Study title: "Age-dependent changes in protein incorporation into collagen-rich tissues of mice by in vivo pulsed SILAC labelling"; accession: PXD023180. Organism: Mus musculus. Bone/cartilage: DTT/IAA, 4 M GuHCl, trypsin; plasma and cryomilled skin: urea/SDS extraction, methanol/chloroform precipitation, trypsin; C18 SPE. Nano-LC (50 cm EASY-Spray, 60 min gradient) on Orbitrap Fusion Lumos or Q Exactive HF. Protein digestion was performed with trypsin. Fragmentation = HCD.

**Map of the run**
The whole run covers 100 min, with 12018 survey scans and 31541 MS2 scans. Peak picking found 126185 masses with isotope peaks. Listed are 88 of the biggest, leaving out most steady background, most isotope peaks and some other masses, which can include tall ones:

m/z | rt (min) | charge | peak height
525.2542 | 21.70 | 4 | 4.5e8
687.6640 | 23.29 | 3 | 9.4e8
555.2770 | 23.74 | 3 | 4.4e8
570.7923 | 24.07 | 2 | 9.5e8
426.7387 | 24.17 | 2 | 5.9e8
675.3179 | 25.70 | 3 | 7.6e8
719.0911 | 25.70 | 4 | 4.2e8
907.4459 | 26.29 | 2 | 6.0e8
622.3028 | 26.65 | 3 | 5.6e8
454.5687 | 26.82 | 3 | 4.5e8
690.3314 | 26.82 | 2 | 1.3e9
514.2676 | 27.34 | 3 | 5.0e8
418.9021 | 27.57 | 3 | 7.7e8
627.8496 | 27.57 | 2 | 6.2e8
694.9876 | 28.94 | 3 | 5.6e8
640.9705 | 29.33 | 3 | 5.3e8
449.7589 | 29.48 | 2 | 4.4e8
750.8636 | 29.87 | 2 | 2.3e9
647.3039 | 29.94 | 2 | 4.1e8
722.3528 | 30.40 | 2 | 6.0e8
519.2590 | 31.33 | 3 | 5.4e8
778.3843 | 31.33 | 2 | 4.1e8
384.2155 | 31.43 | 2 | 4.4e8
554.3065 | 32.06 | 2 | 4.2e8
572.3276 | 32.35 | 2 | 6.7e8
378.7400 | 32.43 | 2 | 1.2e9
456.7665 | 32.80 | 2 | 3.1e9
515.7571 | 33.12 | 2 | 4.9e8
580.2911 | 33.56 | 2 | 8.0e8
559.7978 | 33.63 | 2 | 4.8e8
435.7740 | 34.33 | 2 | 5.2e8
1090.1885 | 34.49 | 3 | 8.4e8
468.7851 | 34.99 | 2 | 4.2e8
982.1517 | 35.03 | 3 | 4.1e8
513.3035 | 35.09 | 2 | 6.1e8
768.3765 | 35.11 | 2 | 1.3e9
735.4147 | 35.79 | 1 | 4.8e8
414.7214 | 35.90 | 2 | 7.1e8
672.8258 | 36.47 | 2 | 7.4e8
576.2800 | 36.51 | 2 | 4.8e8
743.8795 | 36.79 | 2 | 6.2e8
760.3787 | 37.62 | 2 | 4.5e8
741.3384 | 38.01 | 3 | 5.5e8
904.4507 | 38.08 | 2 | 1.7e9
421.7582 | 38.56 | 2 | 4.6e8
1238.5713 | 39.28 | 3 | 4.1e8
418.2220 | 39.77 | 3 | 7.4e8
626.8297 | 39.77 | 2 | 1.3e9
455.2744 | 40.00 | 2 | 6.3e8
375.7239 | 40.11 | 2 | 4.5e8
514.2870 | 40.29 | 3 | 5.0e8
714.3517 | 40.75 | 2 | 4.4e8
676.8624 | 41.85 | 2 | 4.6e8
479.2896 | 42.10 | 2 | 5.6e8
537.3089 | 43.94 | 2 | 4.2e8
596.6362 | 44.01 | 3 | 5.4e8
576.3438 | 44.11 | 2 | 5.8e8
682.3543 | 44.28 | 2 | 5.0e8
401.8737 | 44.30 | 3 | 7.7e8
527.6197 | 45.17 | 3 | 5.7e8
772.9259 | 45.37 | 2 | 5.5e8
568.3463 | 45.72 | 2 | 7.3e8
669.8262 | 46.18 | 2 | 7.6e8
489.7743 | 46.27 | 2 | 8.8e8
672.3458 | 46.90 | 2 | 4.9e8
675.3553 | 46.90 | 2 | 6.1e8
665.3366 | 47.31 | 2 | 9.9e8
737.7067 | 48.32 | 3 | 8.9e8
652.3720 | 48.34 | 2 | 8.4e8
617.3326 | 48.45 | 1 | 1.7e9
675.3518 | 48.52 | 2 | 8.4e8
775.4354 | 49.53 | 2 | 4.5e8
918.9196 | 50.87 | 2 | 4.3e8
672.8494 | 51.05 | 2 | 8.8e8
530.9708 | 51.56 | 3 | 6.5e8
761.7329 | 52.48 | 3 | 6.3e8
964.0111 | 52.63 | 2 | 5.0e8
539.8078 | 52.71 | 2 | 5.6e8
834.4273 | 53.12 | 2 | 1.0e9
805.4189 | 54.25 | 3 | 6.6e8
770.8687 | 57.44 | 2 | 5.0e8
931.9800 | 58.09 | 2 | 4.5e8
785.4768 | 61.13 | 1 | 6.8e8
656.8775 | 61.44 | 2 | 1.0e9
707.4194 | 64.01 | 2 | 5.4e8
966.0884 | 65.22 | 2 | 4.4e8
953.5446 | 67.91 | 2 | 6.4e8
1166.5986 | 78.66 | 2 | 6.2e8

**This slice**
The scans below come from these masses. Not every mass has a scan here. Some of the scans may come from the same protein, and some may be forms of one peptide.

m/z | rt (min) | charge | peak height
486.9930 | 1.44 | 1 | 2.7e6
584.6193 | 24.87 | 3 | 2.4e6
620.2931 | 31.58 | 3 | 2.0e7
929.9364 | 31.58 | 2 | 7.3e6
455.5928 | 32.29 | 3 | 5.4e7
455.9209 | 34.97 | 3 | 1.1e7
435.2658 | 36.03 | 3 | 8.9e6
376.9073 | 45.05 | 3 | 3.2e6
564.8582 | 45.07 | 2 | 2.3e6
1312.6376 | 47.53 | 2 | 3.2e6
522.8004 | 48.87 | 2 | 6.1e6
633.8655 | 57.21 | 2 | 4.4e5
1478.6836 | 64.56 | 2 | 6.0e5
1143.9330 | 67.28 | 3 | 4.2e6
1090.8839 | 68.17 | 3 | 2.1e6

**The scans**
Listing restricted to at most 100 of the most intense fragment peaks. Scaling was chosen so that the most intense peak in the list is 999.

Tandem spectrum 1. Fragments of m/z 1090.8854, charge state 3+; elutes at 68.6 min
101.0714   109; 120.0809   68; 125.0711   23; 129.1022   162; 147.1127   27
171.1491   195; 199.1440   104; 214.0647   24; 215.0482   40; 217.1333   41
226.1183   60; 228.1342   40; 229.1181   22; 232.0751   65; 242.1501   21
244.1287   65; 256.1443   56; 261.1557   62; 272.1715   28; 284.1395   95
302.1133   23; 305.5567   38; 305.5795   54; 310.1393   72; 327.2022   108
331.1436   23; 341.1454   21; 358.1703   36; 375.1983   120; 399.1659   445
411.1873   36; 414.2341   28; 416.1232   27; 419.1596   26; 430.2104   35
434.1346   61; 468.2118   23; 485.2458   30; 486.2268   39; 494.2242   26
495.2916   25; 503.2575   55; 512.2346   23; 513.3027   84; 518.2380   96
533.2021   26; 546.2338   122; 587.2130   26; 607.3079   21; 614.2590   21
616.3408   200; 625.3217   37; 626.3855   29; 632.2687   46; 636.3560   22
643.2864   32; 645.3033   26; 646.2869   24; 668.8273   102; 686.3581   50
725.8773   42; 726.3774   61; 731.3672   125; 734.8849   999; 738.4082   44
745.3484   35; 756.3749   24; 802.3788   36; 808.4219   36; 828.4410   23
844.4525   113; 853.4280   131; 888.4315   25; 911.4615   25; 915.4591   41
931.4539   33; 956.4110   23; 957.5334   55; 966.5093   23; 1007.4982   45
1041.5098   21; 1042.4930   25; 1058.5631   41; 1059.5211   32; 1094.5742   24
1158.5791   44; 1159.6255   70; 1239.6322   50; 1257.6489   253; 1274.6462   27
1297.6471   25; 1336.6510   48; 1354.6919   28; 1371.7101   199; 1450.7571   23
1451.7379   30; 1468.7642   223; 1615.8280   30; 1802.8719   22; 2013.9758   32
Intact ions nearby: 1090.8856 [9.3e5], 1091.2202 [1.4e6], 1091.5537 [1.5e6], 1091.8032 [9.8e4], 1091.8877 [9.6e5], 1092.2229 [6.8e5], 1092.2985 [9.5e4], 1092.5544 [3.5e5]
Likeliest peptide: VVQCSDLGLDKVPWDFPPDTTLLDLQNNK
Match confidence: firm
Source protein: Decorin (Dcn, P28654)
Peak identities: Imm-Q (101.07) | Imm-F (120.08) | y1-H2O+ (129.10) | y1+ (147.11) | a2+ (171.15) | b2+ (199.14) | int VQ (228.13) | int DL (229.12) | int QC (232.08) | int LQ (242.15) | y2-NH3+ (244.13) | int PW-CO (256.14) | y2+ (261.16) | int PW (284.14) | int WD (302.11) | int PPD (310.14) | b3+ (327.20) | int VQC (331.14) | y3-NH3+ (358.17) | y3+ (375.20) | int PWD (399.17) | int PPDT (411.19) | int GLDK (414.23) | int CSDL (419.16) | b4+ (430.21) | int QCSD (434.13) | y4-H2O+ (485.25) | y4-NH3+ (486.23) | y4+ (503.26) | int PPDTT (512.23) | int PWDF (546.23) | b6-H2O+ (614.26) | y5+ (616.34) | int PPDTTL (625.32) | b6+ (632.27) | int PWDFP (643.29) | y12++ (686.36) | y13-H2O++ (725.88) | y13-NH3++ (726.38) | y6+ (731.37) | y13++ (734.88) | b7+ (745.35) | b8+ (802.38) | y14++ (808.42) | y7+ (844.45) | b9+ (915.46) | y8+ (957.53) | y17++ (1007.50) | b11+ (1158.58) | y10+ (1159.63) | b12-H2O+ (1239.63) | b12+ (1257.65) | y11+ (1274.65) | b13+ (1354.69) | y12+ (1371.71) | y13-H2O+ (1450.76) | y13-NH3+ (1451.74) | y13+ (1468.76) | y14+ (1615.83) | b16+ (1802.87) | y17+ (2013.98)

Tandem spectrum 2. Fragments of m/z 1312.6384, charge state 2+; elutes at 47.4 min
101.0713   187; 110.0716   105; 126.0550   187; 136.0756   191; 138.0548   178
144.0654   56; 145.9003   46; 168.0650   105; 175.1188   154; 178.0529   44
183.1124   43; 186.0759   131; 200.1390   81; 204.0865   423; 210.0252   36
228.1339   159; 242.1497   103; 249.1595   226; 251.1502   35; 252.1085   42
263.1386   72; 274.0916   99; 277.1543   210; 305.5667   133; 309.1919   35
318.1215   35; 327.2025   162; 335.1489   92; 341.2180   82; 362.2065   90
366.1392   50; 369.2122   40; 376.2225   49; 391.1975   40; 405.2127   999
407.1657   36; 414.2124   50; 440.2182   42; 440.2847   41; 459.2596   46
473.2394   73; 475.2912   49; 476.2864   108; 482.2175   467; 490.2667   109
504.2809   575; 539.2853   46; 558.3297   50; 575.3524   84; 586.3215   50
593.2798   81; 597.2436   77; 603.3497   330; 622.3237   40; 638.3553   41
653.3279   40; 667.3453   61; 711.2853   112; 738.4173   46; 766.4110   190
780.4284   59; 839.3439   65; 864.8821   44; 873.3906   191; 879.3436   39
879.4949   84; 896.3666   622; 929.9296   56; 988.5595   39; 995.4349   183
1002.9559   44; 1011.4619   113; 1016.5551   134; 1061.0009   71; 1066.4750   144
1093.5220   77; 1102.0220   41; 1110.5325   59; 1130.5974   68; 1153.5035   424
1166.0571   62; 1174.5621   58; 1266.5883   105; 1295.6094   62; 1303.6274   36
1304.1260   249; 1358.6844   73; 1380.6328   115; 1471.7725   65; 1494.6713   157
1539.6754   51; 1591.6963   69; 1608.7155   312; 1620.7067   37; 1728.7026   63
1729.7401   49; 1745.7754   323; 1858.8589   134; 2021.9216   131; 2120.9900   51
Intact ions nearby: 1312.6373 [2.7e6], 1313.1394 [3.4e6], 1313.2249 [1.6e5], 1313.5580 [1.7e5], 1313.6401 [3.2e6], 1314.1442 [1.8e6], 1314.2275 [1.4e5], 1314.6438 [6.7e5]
Likeliest peptide: YIQVVYLHNNNISAVGQNDFC[Carbamidomethyl]R
Match confidence: firm
Source protein: Decorin (Dcn, P28654)
Peak identities: Imm-Q (101.07) | Imm-H (110.07) | Imm-Y (136.08) | y1+ (175.12) | int QV-CO (200.14) | int QV (228.13) | int IQ (242.15) | a2+ (249.16) | int LH (251.15) | int HN (252.11) | int VY (263.14) | b2+ (277.15) | y2-NH3+ (318.12) | int QVV (327.20) | y2+ (335.15) | int IQV (341.22) | int VVY (362.21) | int VYL (376.22) | b3+ (405.21) | int YLH (414.21) | int IQVV (440.28) | int VVYL (475.29) | a4+ (476.29) | y3+ (482.22) | int QVVY (490.27) | b4+ (504.28) | a5+ (575.35) | b5-NH3+ (586.32) | y4+ (597.24) | b5+ (603.35) | y5+ (711.29) | a6+ (738.42) | b6+ (766.41) | y6+ (839.34) | y15-NH3++ (864.88) | y15++ (873.39) | y7-NH3+ (879.34) | b7+ (879.49) | y7+ (896.37) | y16++ (929.93) | a8+ (988.56) | y8+ (995.43) | y17-NH3++ (1002.96) | y17++ (1011.46) | b8+ (1016.56) | y18++ (1061.00) | y9+ (1066.48) | y19-NH3++ (1102.02) | y19++ (1110.53) | b9+ (1130.60) | y10+ (1153.50) | y20-NH3++ (1166.06) | y20++ (1174.56) | y11+ (1266.59) | p-H2O++ (1303.63) | p-NH3++ (1304.13) | b11+ (1358.68) | y12+ (1380.63) | b12+ (1471.77) | y13+ (1494.67) | y14-NH3+ (1591.70) | y14+ (1608.72) | y15+ (1745.78) | y16+ (1858.86) | y17+ (2021.92) | y18+ (2120.99)

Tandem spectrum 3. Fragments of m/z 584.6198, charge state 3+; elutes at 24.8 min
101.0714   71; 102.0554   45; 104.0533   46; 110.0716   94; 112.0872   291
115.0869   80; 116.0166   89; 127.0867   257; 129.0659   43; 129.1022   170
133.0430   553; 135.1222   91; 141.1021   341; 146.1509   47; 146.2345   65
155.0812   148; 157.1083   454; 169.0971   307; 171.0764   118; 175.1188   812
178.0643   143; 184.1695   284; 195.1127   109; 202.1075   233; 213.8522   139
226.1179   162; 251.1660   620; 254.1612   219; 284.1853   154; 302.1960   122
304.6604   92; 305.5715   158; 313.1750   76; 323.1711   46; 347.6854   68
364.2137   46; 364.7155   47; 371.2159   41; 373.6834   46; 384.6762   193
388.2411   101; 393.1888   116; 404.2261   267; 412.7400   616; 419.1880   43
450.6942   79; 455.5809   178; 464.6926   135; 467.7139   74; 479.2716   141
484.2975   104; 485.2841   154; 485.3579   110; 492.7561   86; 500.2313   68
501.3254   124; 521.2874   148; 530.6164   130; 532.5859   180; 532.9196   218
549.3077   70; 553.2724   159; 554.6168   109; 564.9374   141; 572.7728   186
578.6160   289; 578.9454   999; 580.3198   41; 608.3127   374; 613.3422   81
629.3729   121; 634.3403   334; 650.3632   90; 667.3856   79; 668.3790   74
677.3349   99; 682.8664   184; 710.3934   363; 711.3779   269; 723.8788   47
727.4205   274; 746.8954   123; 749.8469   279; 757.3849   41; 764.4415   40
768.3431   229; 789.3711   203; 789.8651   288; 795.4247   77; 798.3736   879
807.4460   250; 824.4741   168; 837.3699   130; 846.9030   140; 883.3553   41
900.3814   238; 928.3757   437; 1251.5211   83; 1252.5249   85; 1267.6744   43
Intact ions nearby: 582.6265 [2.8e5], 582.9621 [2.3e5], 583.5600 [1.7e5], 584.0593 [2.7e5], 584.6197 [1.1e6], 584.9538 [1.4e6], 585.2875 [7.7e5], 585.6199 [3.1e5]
Likeliest peptide: RPPQEC[Carbamidomethyl]C[Carbamidomethyl]PPELGRR
Match confidence: firm
Source protein: EMILIN-1 (Emilin1, Q99K41)
Peak identities: Imm-Q (101.07) | Imm-E (102.06) | Imm-R-NH3 (112.09) | Imm-C(cam) (133.04) | y1-H2O+ (157.11) | y1+ (175.12) | int PP (195.11) | int PQ (226.12) | y4++ (251.17) | b2+ (254.16) | b5++ (304.66) | int PPQ (323.17) | y6++ (364.21) | y3-NH3+ (371.22) | b6++ (384.68) | y3+ (388.24) | y7-NH3++ (404.23) | y7++ (412.74) | b7++ (464.69) | b4+ (479.27) | y4-NH3+ (484.30) | y8++ (492.76) | y12+++ (500.23) | y4+ (501.33) | y13+++ (532.59) | y13+++ isotope (532.92) | y9++ (572.77) | p-H2O+++ (578.62) | p-NH3+++ (578.95) | a5+ (580.32) | b5+ (608.31) | y5-NH3+ (613.34) | int PPELGR (650.36) | y6-NH3+ (710.39) | y6+ (727.42) | y12++ (749.85) | b6+ (768.34) | b13++ (789.37) | y13-NH3++ (789.87) | y13++ (798.37) | y7-NH3+ (807.45) | y7+ (824.47) | a7+ (900.38) | b7+ (928.38) | b10+ (1251.52) | b10+ isotope (1252.52)

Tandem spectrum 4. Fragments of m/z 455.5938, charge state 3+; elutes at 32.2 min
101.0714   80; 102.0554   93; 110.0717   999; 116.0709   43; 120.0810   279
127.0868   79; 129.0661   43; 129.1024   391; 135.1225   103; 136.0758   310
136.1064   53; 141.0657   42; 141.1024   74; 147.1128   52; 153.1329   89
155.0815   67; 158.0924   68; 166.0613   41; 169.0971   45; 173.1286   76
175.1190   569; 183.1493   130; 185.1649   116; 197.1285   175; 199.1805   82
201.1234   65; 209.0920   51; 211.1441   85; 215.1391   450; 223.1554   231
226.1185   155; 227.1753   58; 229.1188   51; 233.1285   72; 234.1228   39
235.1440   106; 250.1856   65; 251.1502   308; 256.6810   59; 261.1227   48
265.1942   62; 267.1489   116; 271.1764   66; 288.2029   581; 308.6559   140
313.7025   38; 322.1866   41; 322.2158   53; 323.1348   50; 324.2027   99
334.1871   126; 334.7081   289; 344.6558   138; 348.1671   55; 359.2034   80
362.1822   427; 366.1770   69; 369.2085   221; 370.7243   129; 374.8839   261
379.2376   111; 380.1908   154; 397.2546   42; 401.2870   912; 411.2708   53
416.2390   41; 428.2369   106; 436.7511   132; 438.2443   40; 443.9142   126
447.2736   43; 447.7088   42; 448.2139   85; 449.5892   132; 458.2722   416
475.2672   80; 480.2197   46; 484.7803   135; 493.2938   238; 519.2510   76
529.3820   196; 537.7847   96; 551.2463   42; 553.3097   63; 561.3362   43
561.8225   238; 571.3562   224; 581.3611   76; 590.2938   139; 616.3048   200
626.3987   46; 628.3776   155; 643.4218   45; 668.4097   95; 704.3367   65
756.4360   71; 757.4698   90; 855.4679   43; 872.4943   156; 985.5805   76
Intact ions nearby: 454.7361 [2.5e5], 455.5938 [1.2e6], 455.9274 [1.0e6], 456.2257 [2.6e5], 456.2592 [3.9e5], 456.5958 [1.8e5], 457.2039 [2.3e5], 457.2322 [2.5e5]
Likeliest peptide: ELHLDNNKLLR
Match confidence: firm
Source protein: Decorin (Dcn, P28654)
Peak identities: a1+ (102.06) | Imm-H (110.07) | y1-NH3+ (158.09) | y1+ (175.12) | int LL-CO (199.18) | int LD-CO (201.12) | a2+ (215.14) | int LH-CO (223.16) | int LL (227.18) | int LD (229.12) | int LH (251.15) | y4-NH3++ (256.68) | y4++ (265.19) | y2-NH3+ (271.18) | y2+ (288.20) | y5-NH3++ (313.70) | y5++ (322.22) | b3-H2O+ (362.18) | int HLD (366.18) | y6-NH3++ (370.72) | y9+++ (374.88) | y6++ (379.24) | b3+ (380.19) | y3+ (401.29) | y7-NH3++ (428.24) | y7++ (436.75) | p-H2O+++ (449.59) | b4-H2O+ (475.27) | int HLDN (480.22) | y8-NH3++ (484.78) | y4+ (529.38) | y9-NH3++ (553.31) | y9++ (561.82) | b5-H2O+ (590.29) | y5-NH3+ (626.40) | y5+ (643.42) | b6-H2O+ (704.34) | y6+ (757.47) | y7-NH3+ (855.47) | y7+ (872.49) | y8+ (985.58)

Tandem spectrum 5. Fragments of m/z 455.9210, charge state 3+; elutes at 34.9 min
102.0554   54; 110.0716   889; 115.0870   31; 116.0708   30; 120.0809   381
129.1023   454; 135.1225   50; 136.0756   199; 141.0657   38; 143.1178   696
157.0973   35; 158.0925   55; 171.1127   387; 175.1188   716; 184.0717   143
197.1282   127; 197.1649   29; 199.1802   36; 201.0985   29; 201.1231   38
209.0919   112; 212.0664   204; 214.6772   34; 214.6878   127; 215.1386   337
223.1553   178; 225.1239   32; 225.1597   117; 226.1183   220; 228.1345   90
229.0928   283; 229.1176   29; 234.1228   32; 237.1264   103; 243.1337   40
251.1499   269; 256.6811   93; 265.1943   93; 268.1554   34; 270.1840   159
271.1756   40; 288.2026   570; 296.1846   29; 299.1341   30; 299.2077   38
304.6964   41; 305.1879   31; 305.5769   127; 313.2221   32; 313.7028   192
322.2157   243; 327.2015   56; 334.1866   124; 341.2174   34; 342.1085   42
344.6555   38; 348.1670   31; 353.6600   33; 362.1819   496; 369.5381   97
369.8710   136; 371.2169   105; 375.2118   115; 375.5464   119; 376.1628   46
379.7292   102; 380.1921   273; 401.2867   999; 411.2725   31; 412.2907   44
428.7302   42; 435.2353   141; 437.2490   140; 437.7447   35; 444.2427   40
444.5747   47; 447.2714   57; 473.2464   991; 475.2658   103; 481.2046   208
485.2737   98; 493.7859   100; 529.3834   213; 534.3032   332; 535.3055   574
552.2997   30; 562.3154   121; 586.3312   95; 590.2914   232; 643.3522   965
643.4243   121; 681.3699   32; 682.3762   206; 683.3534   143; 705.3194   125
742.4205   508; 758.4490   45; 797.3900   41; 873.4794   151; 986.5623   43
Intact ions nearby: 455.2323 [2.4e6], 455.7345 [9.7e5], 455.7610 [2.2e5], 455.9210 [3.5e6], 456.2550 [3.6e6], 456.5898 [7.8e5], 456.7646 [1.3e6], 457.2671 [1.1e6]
Compared with scan 4, the neutral mass is about 0.98 Da heavier. Shared peaks include that scan's b3+, y1+, y2+, y3+, y4+, y4++, y5+ and y5++. Shifted by that mass, divided by the ion's charge: scan 4's y6+ to 758.45, y6++ to 379.73, y7+ to 873.48, y8+ to 986.56, y9++ to 562.32.
Likeliest peptide: ELHLDN[Deamidated]NKLLR
Match confidence: good
Other possibilities: ELHLDNN[Deamidated]KLLR [speculative]
Source protein: Decorin (Dcn, P28654)
Peak identities for the leading candidate: a1+ (102.06) | Imm-H (110.07) | y1-NH3+ (158.09) | y1+ (175.12) | a2+ (215.14) | b2-H2O+ (225.12) | b2+ (243.13) | y4-NH3++ (256.68) | y4++ (265.19) | y2-NH3+ (271.18) | y2+ (288.20) | y5-NH3++ (313.70) | y5++ (322.22) | y6-NH3++ (371.22) | y9+++ (375.21) | y9+++ isotope (375.55) | y6++ (379.73) | b3+ (380.19) | y3+ (401.29) | y7-NH3++ (428.73) | b4-H2O+ (475.27) | int HLDN[Deamidated] (481.20) | y8-NH3++ (485.27) | y8++ (493.79) | y4+ (529.38) | y9++ (562.32) | b5-H2O+ (590.29) | y5+ (643.42) | b6-H2O+ (705.32) | y6+ (758.45) | y7+ (873.48) | y8+ (986.56)

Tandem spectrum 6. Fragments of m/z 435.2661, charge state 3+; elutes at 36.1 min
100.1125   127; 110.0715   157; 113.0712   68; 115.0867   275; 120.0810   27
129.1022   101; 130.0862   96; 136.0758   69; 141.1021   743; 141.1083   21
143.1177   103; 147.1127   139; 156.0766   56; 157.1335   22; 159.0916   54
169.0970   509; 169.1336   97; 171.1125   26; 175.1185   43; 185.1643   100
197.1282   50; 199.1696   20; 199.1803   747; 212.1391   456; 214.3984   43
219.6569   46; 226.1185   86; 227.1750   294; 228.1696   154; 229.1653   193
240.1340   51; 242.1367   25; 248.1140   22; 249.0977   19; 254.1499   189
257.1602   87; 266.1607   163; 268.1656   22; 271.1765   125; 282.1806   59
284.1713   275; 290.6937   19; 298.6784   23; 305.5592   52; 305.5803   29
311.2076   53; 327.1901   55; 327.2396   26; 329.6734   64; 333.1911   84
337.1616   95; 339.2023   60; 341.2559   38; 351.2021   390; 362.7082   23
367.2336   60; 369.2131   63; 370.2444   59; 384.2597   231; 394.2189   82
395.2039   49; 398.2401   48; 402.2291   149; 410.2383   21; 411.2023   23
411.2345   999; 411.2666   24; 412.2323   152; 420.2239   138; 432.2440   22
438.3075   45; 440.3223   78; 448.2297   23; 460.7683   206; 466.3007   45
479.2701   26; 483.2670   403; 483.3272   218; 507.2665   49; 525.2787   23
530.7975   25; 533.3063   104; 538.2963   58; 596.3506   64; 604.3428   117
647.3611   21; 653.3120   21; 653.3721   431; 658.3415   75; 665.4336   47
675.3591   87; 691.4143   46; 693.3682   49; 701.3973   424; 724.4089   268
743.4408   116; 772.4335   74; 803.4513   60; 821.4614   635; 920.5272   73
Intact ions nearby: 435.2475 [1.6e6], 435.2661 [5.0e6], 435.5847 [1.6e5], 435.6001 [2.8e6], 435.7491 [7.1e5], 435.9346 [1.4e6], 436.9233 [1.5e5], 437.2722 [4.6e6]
Likeliest peptide: LLR[Deamidated]VPAGLAQHK
Match confidence: tentative
Source protein: Decorin (Dcn, P28654), if the peptide is right
Peak identities: Imm-H (110.07) | y1-H2O+ (129.10) | y1-NH3+ (130.09) | int PA-CO (141.10) | int GL-CO (143.12) | y1+ (147.11) | int PA (169.10) | int VP-CO (169.13) | int GL (171.11) | int VP (197.13) | a2+ (199.18) | int PAG (226.12) | b2+ (227.18) | int R[Deamidated]V-CO (229.17) | y4++ (242.14) | int R[Deamidated]V (257.16) | y2-H2O+ (266.16) | int VPA (268.17) | int LR[Deamidated] (271.18) | b5-NH3++ (282.18) | y2+ (284.17) | b5++ (290.69) | y5++ (298.68) | y6++ (327.19) | int AQH (337.16) | int PAGL (339.20) | y7++ (362.71) | b3-NH3+ (367.23) | int LR[Deamidated]V (370.24) | b3+ (384.26) | y3-H2O+ (394.22) | y3-NH3+ (395.20) | int PAGLA (410.24) | y8++ (411.23) | b8++ (411.27) | y3+ (412.23) | y9++ (460.77) | b4-NH3+ (466.30) | y4+ (483.27) | b4+ (483.33) | y10-NH3++ (530.80) | int PAGLAQ (538.30) | y5+ (596.35) | y6+ (653.37) | b7-NH3+ (691.41) | y7+ (724.41) | y8+ (821.46) | y9+ (920.53)

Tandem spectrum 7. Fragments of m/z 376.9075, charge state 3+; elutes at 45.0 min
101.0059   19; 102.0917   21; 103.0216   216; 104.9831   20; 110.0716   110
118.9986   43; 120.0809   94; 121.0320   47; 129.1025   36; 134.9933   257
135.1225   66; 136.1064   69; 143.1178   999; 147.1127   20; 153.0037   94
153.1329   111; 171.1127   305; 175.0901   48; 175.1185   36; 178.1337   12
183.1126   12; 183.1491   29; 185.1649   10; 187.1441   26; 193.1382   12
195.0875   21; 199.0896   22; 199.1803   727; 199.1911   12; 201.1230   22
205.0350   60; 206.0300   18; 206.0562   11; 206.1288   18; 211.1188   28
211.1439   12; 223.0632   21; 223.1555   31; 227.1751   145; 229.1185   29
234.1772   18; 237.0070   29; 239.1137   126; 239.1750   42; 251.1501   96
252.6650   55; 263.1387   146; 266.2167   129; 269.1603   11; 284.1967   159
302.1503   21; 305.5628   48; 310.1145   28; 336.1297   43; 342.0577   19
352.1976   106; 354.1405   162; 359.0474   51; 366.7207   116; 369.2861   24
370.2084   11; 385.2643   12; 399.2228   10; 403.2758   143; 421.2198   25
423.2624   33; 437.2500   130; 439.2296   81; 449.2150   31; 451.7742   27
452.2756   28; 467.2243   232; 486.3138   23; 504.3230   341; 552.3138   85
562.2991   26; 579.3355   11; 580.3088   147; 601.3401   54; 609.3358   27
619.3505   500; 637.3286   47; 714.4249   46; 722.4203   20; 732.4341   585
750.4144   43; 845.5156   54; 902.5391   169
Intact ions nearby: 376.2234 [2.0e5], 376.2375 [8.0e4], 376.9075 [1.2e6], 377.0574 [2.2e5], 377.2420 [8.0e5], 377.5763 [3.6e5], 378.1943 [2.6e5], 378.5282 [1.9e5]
Likeliest peptide: ILGLLDTHLK[Label:13C(6)]
Match confidence: firm
Source protein: Elongation factor 1-gamma (Eef1g, Q9D8N0)
Peak identities: Imm-H (110.07) | y1-H2O+ (135.12) | y1-NH3+ (136.11) | int LG-CO (143.12) | y1+ (153.13) | int LG (171.11) | a2+ (199.18) | int LD-CO (201.12) | int TH-CO (211.12) | int HL-CO (223.16) | b2+ (227.18) | int LD (229.12) | int TH (239.11) | int HL (251.15) | y4++ (252.67) | y2+ (266.22) | b3+ (284.20) | int DTH-H2O (336.13) | int THL (352.20) | int DTH (354.14) | y6++ (366.72) | y3-H2O+ (385.26) | int GLLD (399.22) | y3+ (403.28) | y7++ (423.26) | y8++ (451.77) | y8++ isotope (452.28) | int LDTH (467.22) | y4-H2O+ (486.31) | y4+ (504.32) | y5-H2O+ (601.34) | y5+ (619.35) | y6-H2O+ (714.42) | y6+ (732.43) | y7+ (845.52) | y8+ (902.54)

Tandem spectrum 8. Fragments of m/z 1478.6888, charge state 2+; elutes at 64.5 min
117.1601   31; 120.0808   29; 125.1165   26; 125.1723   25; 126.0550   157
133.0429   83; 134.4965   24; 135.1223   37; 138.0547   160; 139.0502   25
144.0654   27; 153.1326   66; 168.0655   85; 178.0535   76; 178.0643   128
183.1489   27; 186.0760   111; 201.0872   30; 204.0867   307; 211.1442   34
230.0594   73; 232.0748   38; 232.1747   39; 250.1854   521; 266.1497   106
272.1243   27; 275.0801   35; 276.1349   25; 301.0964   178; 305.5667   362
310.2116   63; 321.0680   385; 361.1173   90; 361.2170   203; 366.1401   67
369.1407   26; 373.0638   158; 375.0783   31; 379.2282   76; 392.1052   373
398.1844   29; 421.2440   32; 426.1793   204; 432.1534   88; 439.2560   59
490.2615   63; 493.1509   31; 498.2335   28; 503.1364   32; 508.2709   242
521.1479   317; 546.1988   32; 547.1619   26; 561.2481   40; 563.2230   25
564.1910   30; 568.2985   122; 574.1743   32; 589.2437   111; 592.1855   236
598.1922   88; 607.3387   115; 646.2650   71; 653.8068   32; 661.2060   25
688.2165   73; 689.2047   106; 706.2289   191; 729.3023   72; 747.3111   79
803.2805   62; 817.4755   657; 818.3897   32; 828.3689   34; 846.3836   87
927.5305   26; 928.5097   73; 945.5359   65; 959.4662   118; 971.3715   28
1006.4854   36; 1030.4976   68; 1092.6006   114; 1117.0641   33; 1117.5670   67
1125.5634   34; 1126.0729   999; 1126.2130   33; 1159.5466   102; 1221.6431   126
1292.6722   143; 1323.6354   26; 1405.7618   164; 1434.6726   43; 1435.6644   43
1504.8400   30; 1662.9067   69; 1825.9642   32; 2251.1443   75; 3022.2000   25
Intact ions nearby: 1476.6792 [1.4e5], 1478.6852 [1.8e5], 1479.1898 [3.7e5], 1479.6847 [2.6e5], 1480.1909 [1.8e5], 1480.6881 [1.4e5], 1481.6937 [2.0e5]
Likeliest peptide: C[Carbamidomethyl]C[Carbamidomethyl]AEANPPAC[Carbamidomethyl]YGTVLAEFQPLVEEPK[Label:13C(6)]
Match confidence: firm
Source protein: Albumin (Alb, P07724)
Peak identities: Imm-F (120.08) | a1+ (133.04) | y1-H2O+ (135.12) | y1+ (153.13) | int PL-CO (183.15) | int AE (201.09) | int PL (211.14) | int C[Carbamidomethyl]A (232.07) | y2-H2O+ (232.17) | y2+ (250.19) | int PPA (266.15) | int AEA (272.12) | int FQ (276.13) | int PLV (310.21) | b2+ (321.07) | int C[Carbamidomethyl]AE (361.12) | y3-H2O+ (361.22) | y3+ (379.23) | b3+ (392.11) | int PPAC[Carbamidomethyl] (426.18) | int C[Carbamidomethyl]AEA (432.15) | int PLVE (439.26) | y4-H2O+ (490.26) | a4+ (493.15) | b4-H2O+ (503.14) | y4+ (508.27) | b4+ (521.15) | a5+ (564.19) | int PLVEE (568.30) | b5-H2O+ (574.17) | int PPAC[Carbamidomethyl]Y (589.24) | b5+ (592.19) | y5+ (607.34) | int PPAC[Carbamidomethyl]YG (646.27) | b6-H2O+ (688.22) | b6-NH3+ (689.20) | b6+ (706.23) | b7+ (803.28) | y7+ (817.48) | y8-H2O+ (927.53) | y8-NH3+ (928.51) | y8+ (945.54) | b9+ (971.37) | y9+ (1092.60) | y20-H2O++ (1117.06) | y20-NH3++ (1117.57) | y20++ (1126.07) | y10+ (1221.64) | y11+ (1292.67) | y12+ (1405.76) | y13+ (1504.84) | y15+ (1662.91) | y16+ (1825.96) | y20+ (2251.14)

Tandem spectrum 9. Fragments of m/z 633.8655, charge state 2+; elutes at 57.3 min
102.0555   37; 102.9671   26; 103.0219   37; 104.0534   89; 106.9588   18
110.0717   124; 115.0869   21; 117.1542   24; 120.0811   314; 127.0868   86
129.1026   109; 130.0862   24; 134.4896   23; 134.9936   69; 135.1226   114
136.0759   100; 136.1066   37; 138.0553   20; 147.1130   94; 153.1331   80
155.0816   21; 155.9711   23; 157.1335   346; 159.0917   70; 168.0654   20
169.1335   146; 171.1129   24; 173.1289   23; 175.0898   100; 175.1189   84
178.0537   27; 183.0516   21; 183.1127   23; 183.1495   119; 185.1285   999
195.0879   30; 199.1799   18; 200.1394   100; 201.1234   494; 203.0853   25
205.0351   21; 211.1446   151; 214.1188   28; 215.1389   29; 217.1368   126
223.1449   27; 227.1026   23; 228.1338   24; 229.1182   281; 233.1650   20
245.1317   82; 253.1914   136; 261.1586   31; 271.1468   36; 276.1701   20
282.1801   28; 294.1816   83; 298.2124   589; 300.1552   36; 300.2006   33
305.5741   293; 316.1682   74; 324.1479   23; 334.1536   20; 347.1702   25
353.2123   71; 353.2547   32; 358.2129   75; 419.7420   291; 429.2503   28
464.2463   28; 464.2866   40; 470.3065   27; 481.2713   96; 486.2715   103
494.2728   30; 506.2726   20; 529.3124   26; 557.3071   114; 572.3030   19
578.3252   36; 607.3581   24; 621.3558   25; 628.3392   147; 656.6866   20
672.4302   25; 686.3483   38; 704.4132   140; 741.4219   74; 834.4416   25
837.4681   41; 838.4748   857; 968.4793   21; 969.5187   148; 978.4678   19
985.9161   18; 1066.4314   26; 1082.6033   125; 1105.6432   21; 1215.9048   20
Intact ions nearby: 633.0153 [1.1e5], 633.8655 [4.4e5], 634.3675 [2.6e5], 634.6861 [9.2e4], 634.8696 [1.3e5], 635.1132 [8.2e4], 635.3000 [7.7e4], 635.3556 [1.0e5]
Likeliest peptide: IALMPLFQAEK[Label:13C(6)]
Match confidence: firm
Source protein: NADH dehydrogenase [ubiquinone] 1 alpha subcomplex subunit 13 (Ndufa13, Q9ERS2)
Peak identities: Imm-E (102.06) | Imm-M (104.05) | Imm-F (120.08) | y1-H2O+ (135.12) | y1-NH3+ (136.11) | y1+ (153.13) | a2+ (157.13) | int PL-CO (183.15) | b2+ (185.13) | int PL (211.14) | int LM-CO (217.14) | int LF-CO (233.17) | int LM (245.13) | int LF (261.16) | b3+ (298.21) | int ALM (316.17) | int FQA (347.17) | y3+ (353.21) | int PLF (358.21) | y7++ (419.74) | b4+ (429.25) | y4-NH3+ (464.25) | y4+ (481.27) | int PLFQ (486.27) | int PLFQA (557.31) | y5+ (628.34) | int PLFQAE (686.35) | y6+ (741.42) | y7+ (838.47) | y8+ (969.52) | y9+ (1082.60)

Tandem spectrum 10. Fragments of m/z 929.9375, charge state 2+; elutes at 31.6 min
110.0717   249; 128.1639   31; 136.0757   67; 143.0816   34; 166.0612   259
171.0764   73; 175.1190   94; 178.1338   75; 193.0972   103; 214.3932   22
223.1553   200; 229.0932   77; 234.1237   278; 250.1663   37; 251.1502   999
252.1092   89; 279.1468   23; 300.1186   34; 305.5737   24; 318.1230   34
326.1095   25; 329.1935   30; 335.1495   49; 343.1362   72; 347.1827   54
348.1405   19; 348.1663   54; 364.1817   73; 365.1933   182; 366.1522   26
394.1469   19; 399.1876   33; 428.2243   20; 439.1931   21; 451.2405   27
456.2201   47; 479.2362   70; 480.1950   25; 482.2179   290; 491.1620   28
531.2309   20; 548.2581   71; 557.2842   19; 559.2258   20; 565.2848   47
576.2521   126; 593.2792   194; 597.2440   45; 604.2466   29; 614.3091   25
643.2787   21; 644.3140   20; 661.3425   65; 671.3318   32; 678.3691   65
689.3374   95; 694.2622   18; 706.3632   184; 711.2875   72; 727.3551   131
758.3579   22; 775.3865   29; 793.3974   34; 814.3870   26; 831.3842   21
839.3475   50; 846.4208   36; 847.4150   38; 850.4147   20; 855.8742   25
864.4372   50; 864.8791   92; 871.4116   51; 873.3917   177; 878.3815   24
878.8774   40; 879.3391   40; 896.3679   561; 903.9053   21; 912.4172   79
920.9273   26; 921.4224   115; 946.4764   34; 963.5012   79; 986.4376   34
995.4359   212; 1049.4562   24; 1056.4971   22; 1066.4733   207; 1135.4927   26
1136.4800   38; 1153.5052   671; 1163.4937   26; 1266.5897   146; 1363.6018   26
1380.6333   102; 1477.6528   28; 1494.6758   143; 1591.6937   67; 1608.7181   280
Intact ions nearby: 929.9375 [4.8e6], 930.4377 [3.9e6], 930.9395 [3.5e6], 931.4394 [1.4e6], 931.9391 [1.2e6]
Relative to scan 2, this peptide measures about 765.40 Da lighter. Shared peaks include that scan's y8+, y9+, y10+, y11+, y12+, y13+, y14+ and y15++. Shifted by that mass: scan 2's b8+ to 251.15 (b2+ here), b9+ to 365.19 (b3+ here), b11+ to 593.28 (b5+ here), b12+ to 706.36 (b6+ here).
Likeliest peptide: LHNNNISAVGQNDFC[Carbamidomethyl]R
Match confidence: firm
Source protein: Decorin (Dcn, P28654)
Peak identities: Imm-H (110.07) | y1+ (175.12) | a2+ (223.16) | int NN (229.09) | b2+ (251.15) | int HN (252.11) | y2-NH3+ (318.12) | y2+ (335.15) | int NNN (343.14) | b3-H2O+ (347.18) | b3-NH3+ (348.17) | b3+ (365.19) | int HNN (366.15) | a4+ (451.24) | int NNNI (456.22) | b4+ (479.24) | int HNNN (480.20) | y3+ (482.22) | a5+ (565.28) | b5-NH3+ (576.25) | b5+ (593.28) | y4+ (597.24) | a6+ (678.37) | y5-NH3+ (694.26) | b6+ (706.36) | y5+ (711.29) | b7-H2O+ (775.39) | b7+ (793.40) | y6+ (839.35) | b8-H2O+ (846.42) | b8-H2O+ isotope (847.42) | b8+ (864.44) | y15-NH3++ (864.88) | y15++ (873.39) | y7-NH3+ (879.34) | y7+ (896.37) | p-H2O++ (920.93) | p-NH3++ (921.42) | b9-NH3+ (946.48) | b9+ (963.50) | y8+ (995.44) | y9-NH3+ (1049.46) | y9+ (1066.47) | y10-H2O+ (1135.49) | y10-NH3+ (1136.48) | y10+ (1153.51) | y11+ (1266.59) | y12-NH3+ (1363.60) | y12+ (1380.63) | y13-NH3+ (1477.65) | y13+ (1494.68) | y14-NH3+ (1591.69) | y14+ (1608.72)

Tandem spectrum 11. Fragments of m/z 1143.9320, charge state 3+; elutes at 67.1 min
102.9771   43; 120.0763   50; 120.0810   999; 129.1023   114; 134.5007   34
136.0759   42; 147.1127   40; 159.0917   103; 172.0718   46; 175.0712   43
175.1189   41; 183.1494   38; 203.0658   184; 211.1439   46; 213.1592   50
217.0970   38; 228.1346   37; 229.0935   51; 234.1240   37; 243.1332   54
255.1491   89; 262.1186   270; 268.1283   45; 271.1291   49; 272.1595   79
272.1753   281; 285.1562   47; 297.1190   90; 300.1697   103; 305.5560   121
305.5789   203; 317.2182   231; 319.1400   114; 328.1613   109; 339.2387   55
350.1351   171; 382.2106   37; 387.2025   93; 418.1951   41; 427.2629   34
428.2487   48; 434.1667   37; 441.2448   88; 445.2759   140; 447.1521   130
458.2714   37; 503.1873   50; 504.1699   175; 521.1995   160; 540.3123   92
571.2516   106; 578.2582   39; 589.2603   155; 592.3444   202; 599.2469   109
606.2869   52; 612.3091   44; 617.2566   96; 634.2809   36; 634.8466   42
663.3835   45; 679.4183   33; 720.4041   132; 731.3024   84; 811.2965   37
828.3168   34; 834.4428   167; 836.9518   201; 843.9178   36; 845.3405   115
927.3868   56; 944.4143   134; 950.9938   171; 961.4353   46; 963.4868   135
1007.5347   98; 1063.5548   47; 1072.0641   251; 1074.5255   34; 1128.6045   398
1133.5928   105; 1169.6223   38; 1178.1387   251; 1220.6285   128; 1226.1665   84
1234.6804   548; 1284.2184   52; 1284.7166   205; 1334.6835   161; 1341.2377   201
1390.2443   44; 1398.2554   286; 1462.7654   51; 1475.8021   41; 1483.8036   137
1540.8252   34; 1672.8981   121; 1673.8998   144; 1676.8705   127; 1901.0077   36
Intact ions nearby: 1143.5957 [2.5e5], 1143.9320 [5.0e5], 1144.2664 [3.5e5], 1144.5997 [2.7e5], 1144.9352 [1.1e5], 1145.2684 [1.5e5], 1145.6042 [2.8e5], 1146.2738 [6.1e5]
Likeliest peptide: SDFNGLNNVLVIELGGNPLKNSGIENGAFQGLK as its M+1 isotope
Match confidence: good
Source protein: Decorin (Dcn, P28654)
Peak identities: Imm-F (120.08) | y1-H2O+ (129.10) | y1+ (147.11) | int NG (172.07) | a2+ (175.07) | int PL-CO (183.15) | b2+ (203.07) | int PL (211.14) | int VL (213.16) | int LN (228.13) | int NN (229.09) | int FN-CO (234.12) | int IE (243.13) | int FN (262.12) | int NGL (285.16) | y3+ (317.22) | int FNG (319.14) | int NNV (328.16) | int PLK (339.24) | b3+ (350.14) | int GNPL (382.21) | int KNSG (387.20) | y4-H2O+ (427.26) | y4-NH3+ (428.25) | int DFNG (434.17) | int LNNV (441.24) | y4+ (445.28) | b4-NH3+ (447.15) | b5-H2O+ (503.19) | b5-NH3+ (504.17) | b5+ (521.20) | int PLKNS (540.31) | y5+ (592.34) | a6+ (606.29) | b6-NH3+ (617.26) | b6+ (634.28) | y6+ (663.38) | y7+ (720.40) | b7-NH3+ (731.30) | y8+ (834.44) | y16++ (836.95) | b8-NH3+ (845.34) | b9-NH3+ (944.41) | y19++ (950.99) | b9+ (961.44) | y9+ (963.49) | y20++ (1007.53) | y21-NH3++ (1063.55) | y21++ (1072.06) | b10+ (1074.53) | y22++ (1128.60) | y11+ (1133.59) | y23-NH3++ (1169.62) | y23++ (1178.14) | y12+ (1220.63) | y24-NH3++ (1226.17) | y24++ (1234.68) | y25++ (1284.22) | y25++ isotope (1284.72) | y13+ (1334.68) | y26++ (1341.24) | y27++ (1398.26) | y14+ (1462.77) | y16+ (1672.90) | y16+ isotope (1673.90) | y19+ (1901.01)

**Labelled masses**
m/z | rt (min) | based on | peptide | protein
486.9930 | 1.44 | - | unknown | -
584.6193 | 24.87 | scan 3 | RPPQEC[Carbamidomethyl]C[Carbamidomethyl]PPELGRR | Emilin1
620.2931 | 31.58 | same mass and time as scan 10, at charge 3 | LHNNNISAVGQNDFC[Carbamidomethyl]R | Dcn
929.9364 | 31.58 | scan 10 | LHNNNISAVGQNDFC[Carbamidomethyl]R | Dcn
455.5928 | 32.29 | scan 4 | ELHLDNNKLLR | Dcn
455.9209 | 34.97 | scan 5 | ELHLDN[Deamidated]NKLLR (site uncertain) | Dcn
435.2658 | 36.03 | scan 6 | LLR[Deamidated]VPAGLAQHK (only a guess) | Dcn, if the peptide is right
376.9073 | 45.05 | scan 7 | ILGLLDTHLK[Label:13C(6)] | Eef1g
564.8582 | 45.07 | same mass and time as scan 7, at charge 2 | ILGLLDTHLK[Label:13C(6)] | Eef1g
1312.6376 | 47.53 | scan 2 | YIQVVYLHNNNISAVGQNDFC[Carbamidomethyl]R | Dcn
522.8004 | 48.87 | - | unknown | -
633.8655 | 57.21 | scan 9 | IALMPLFQAEK[Label:13C(6)] | Ndufa13
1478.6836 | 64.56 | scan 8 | C[Carbamidomethyl]C[Carbamidomethyl]AEANPPAC[Carbamidomethyl]YGTVLAEFQPLVEEPK[Label:13C(6)] | Alb
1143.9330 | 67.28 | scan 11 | SDFNGLNNVLVIELGGNPLKNSGIENGAFQGLK as its M+1 isotope | Dcn
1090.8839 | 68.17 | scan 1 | VVQCSDLGLDKVPWDFPPDTTLLDLQNNK | Dcn

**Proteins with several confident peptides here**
- Scans 1, 2, 4, 5, 10 and 11: 5 peptides of Decorin (Dcn, P28654). These scans cover residues 59-87, 163-195, 268-278 and 288-309 of its 354 residues. Scan 6 may belong here too.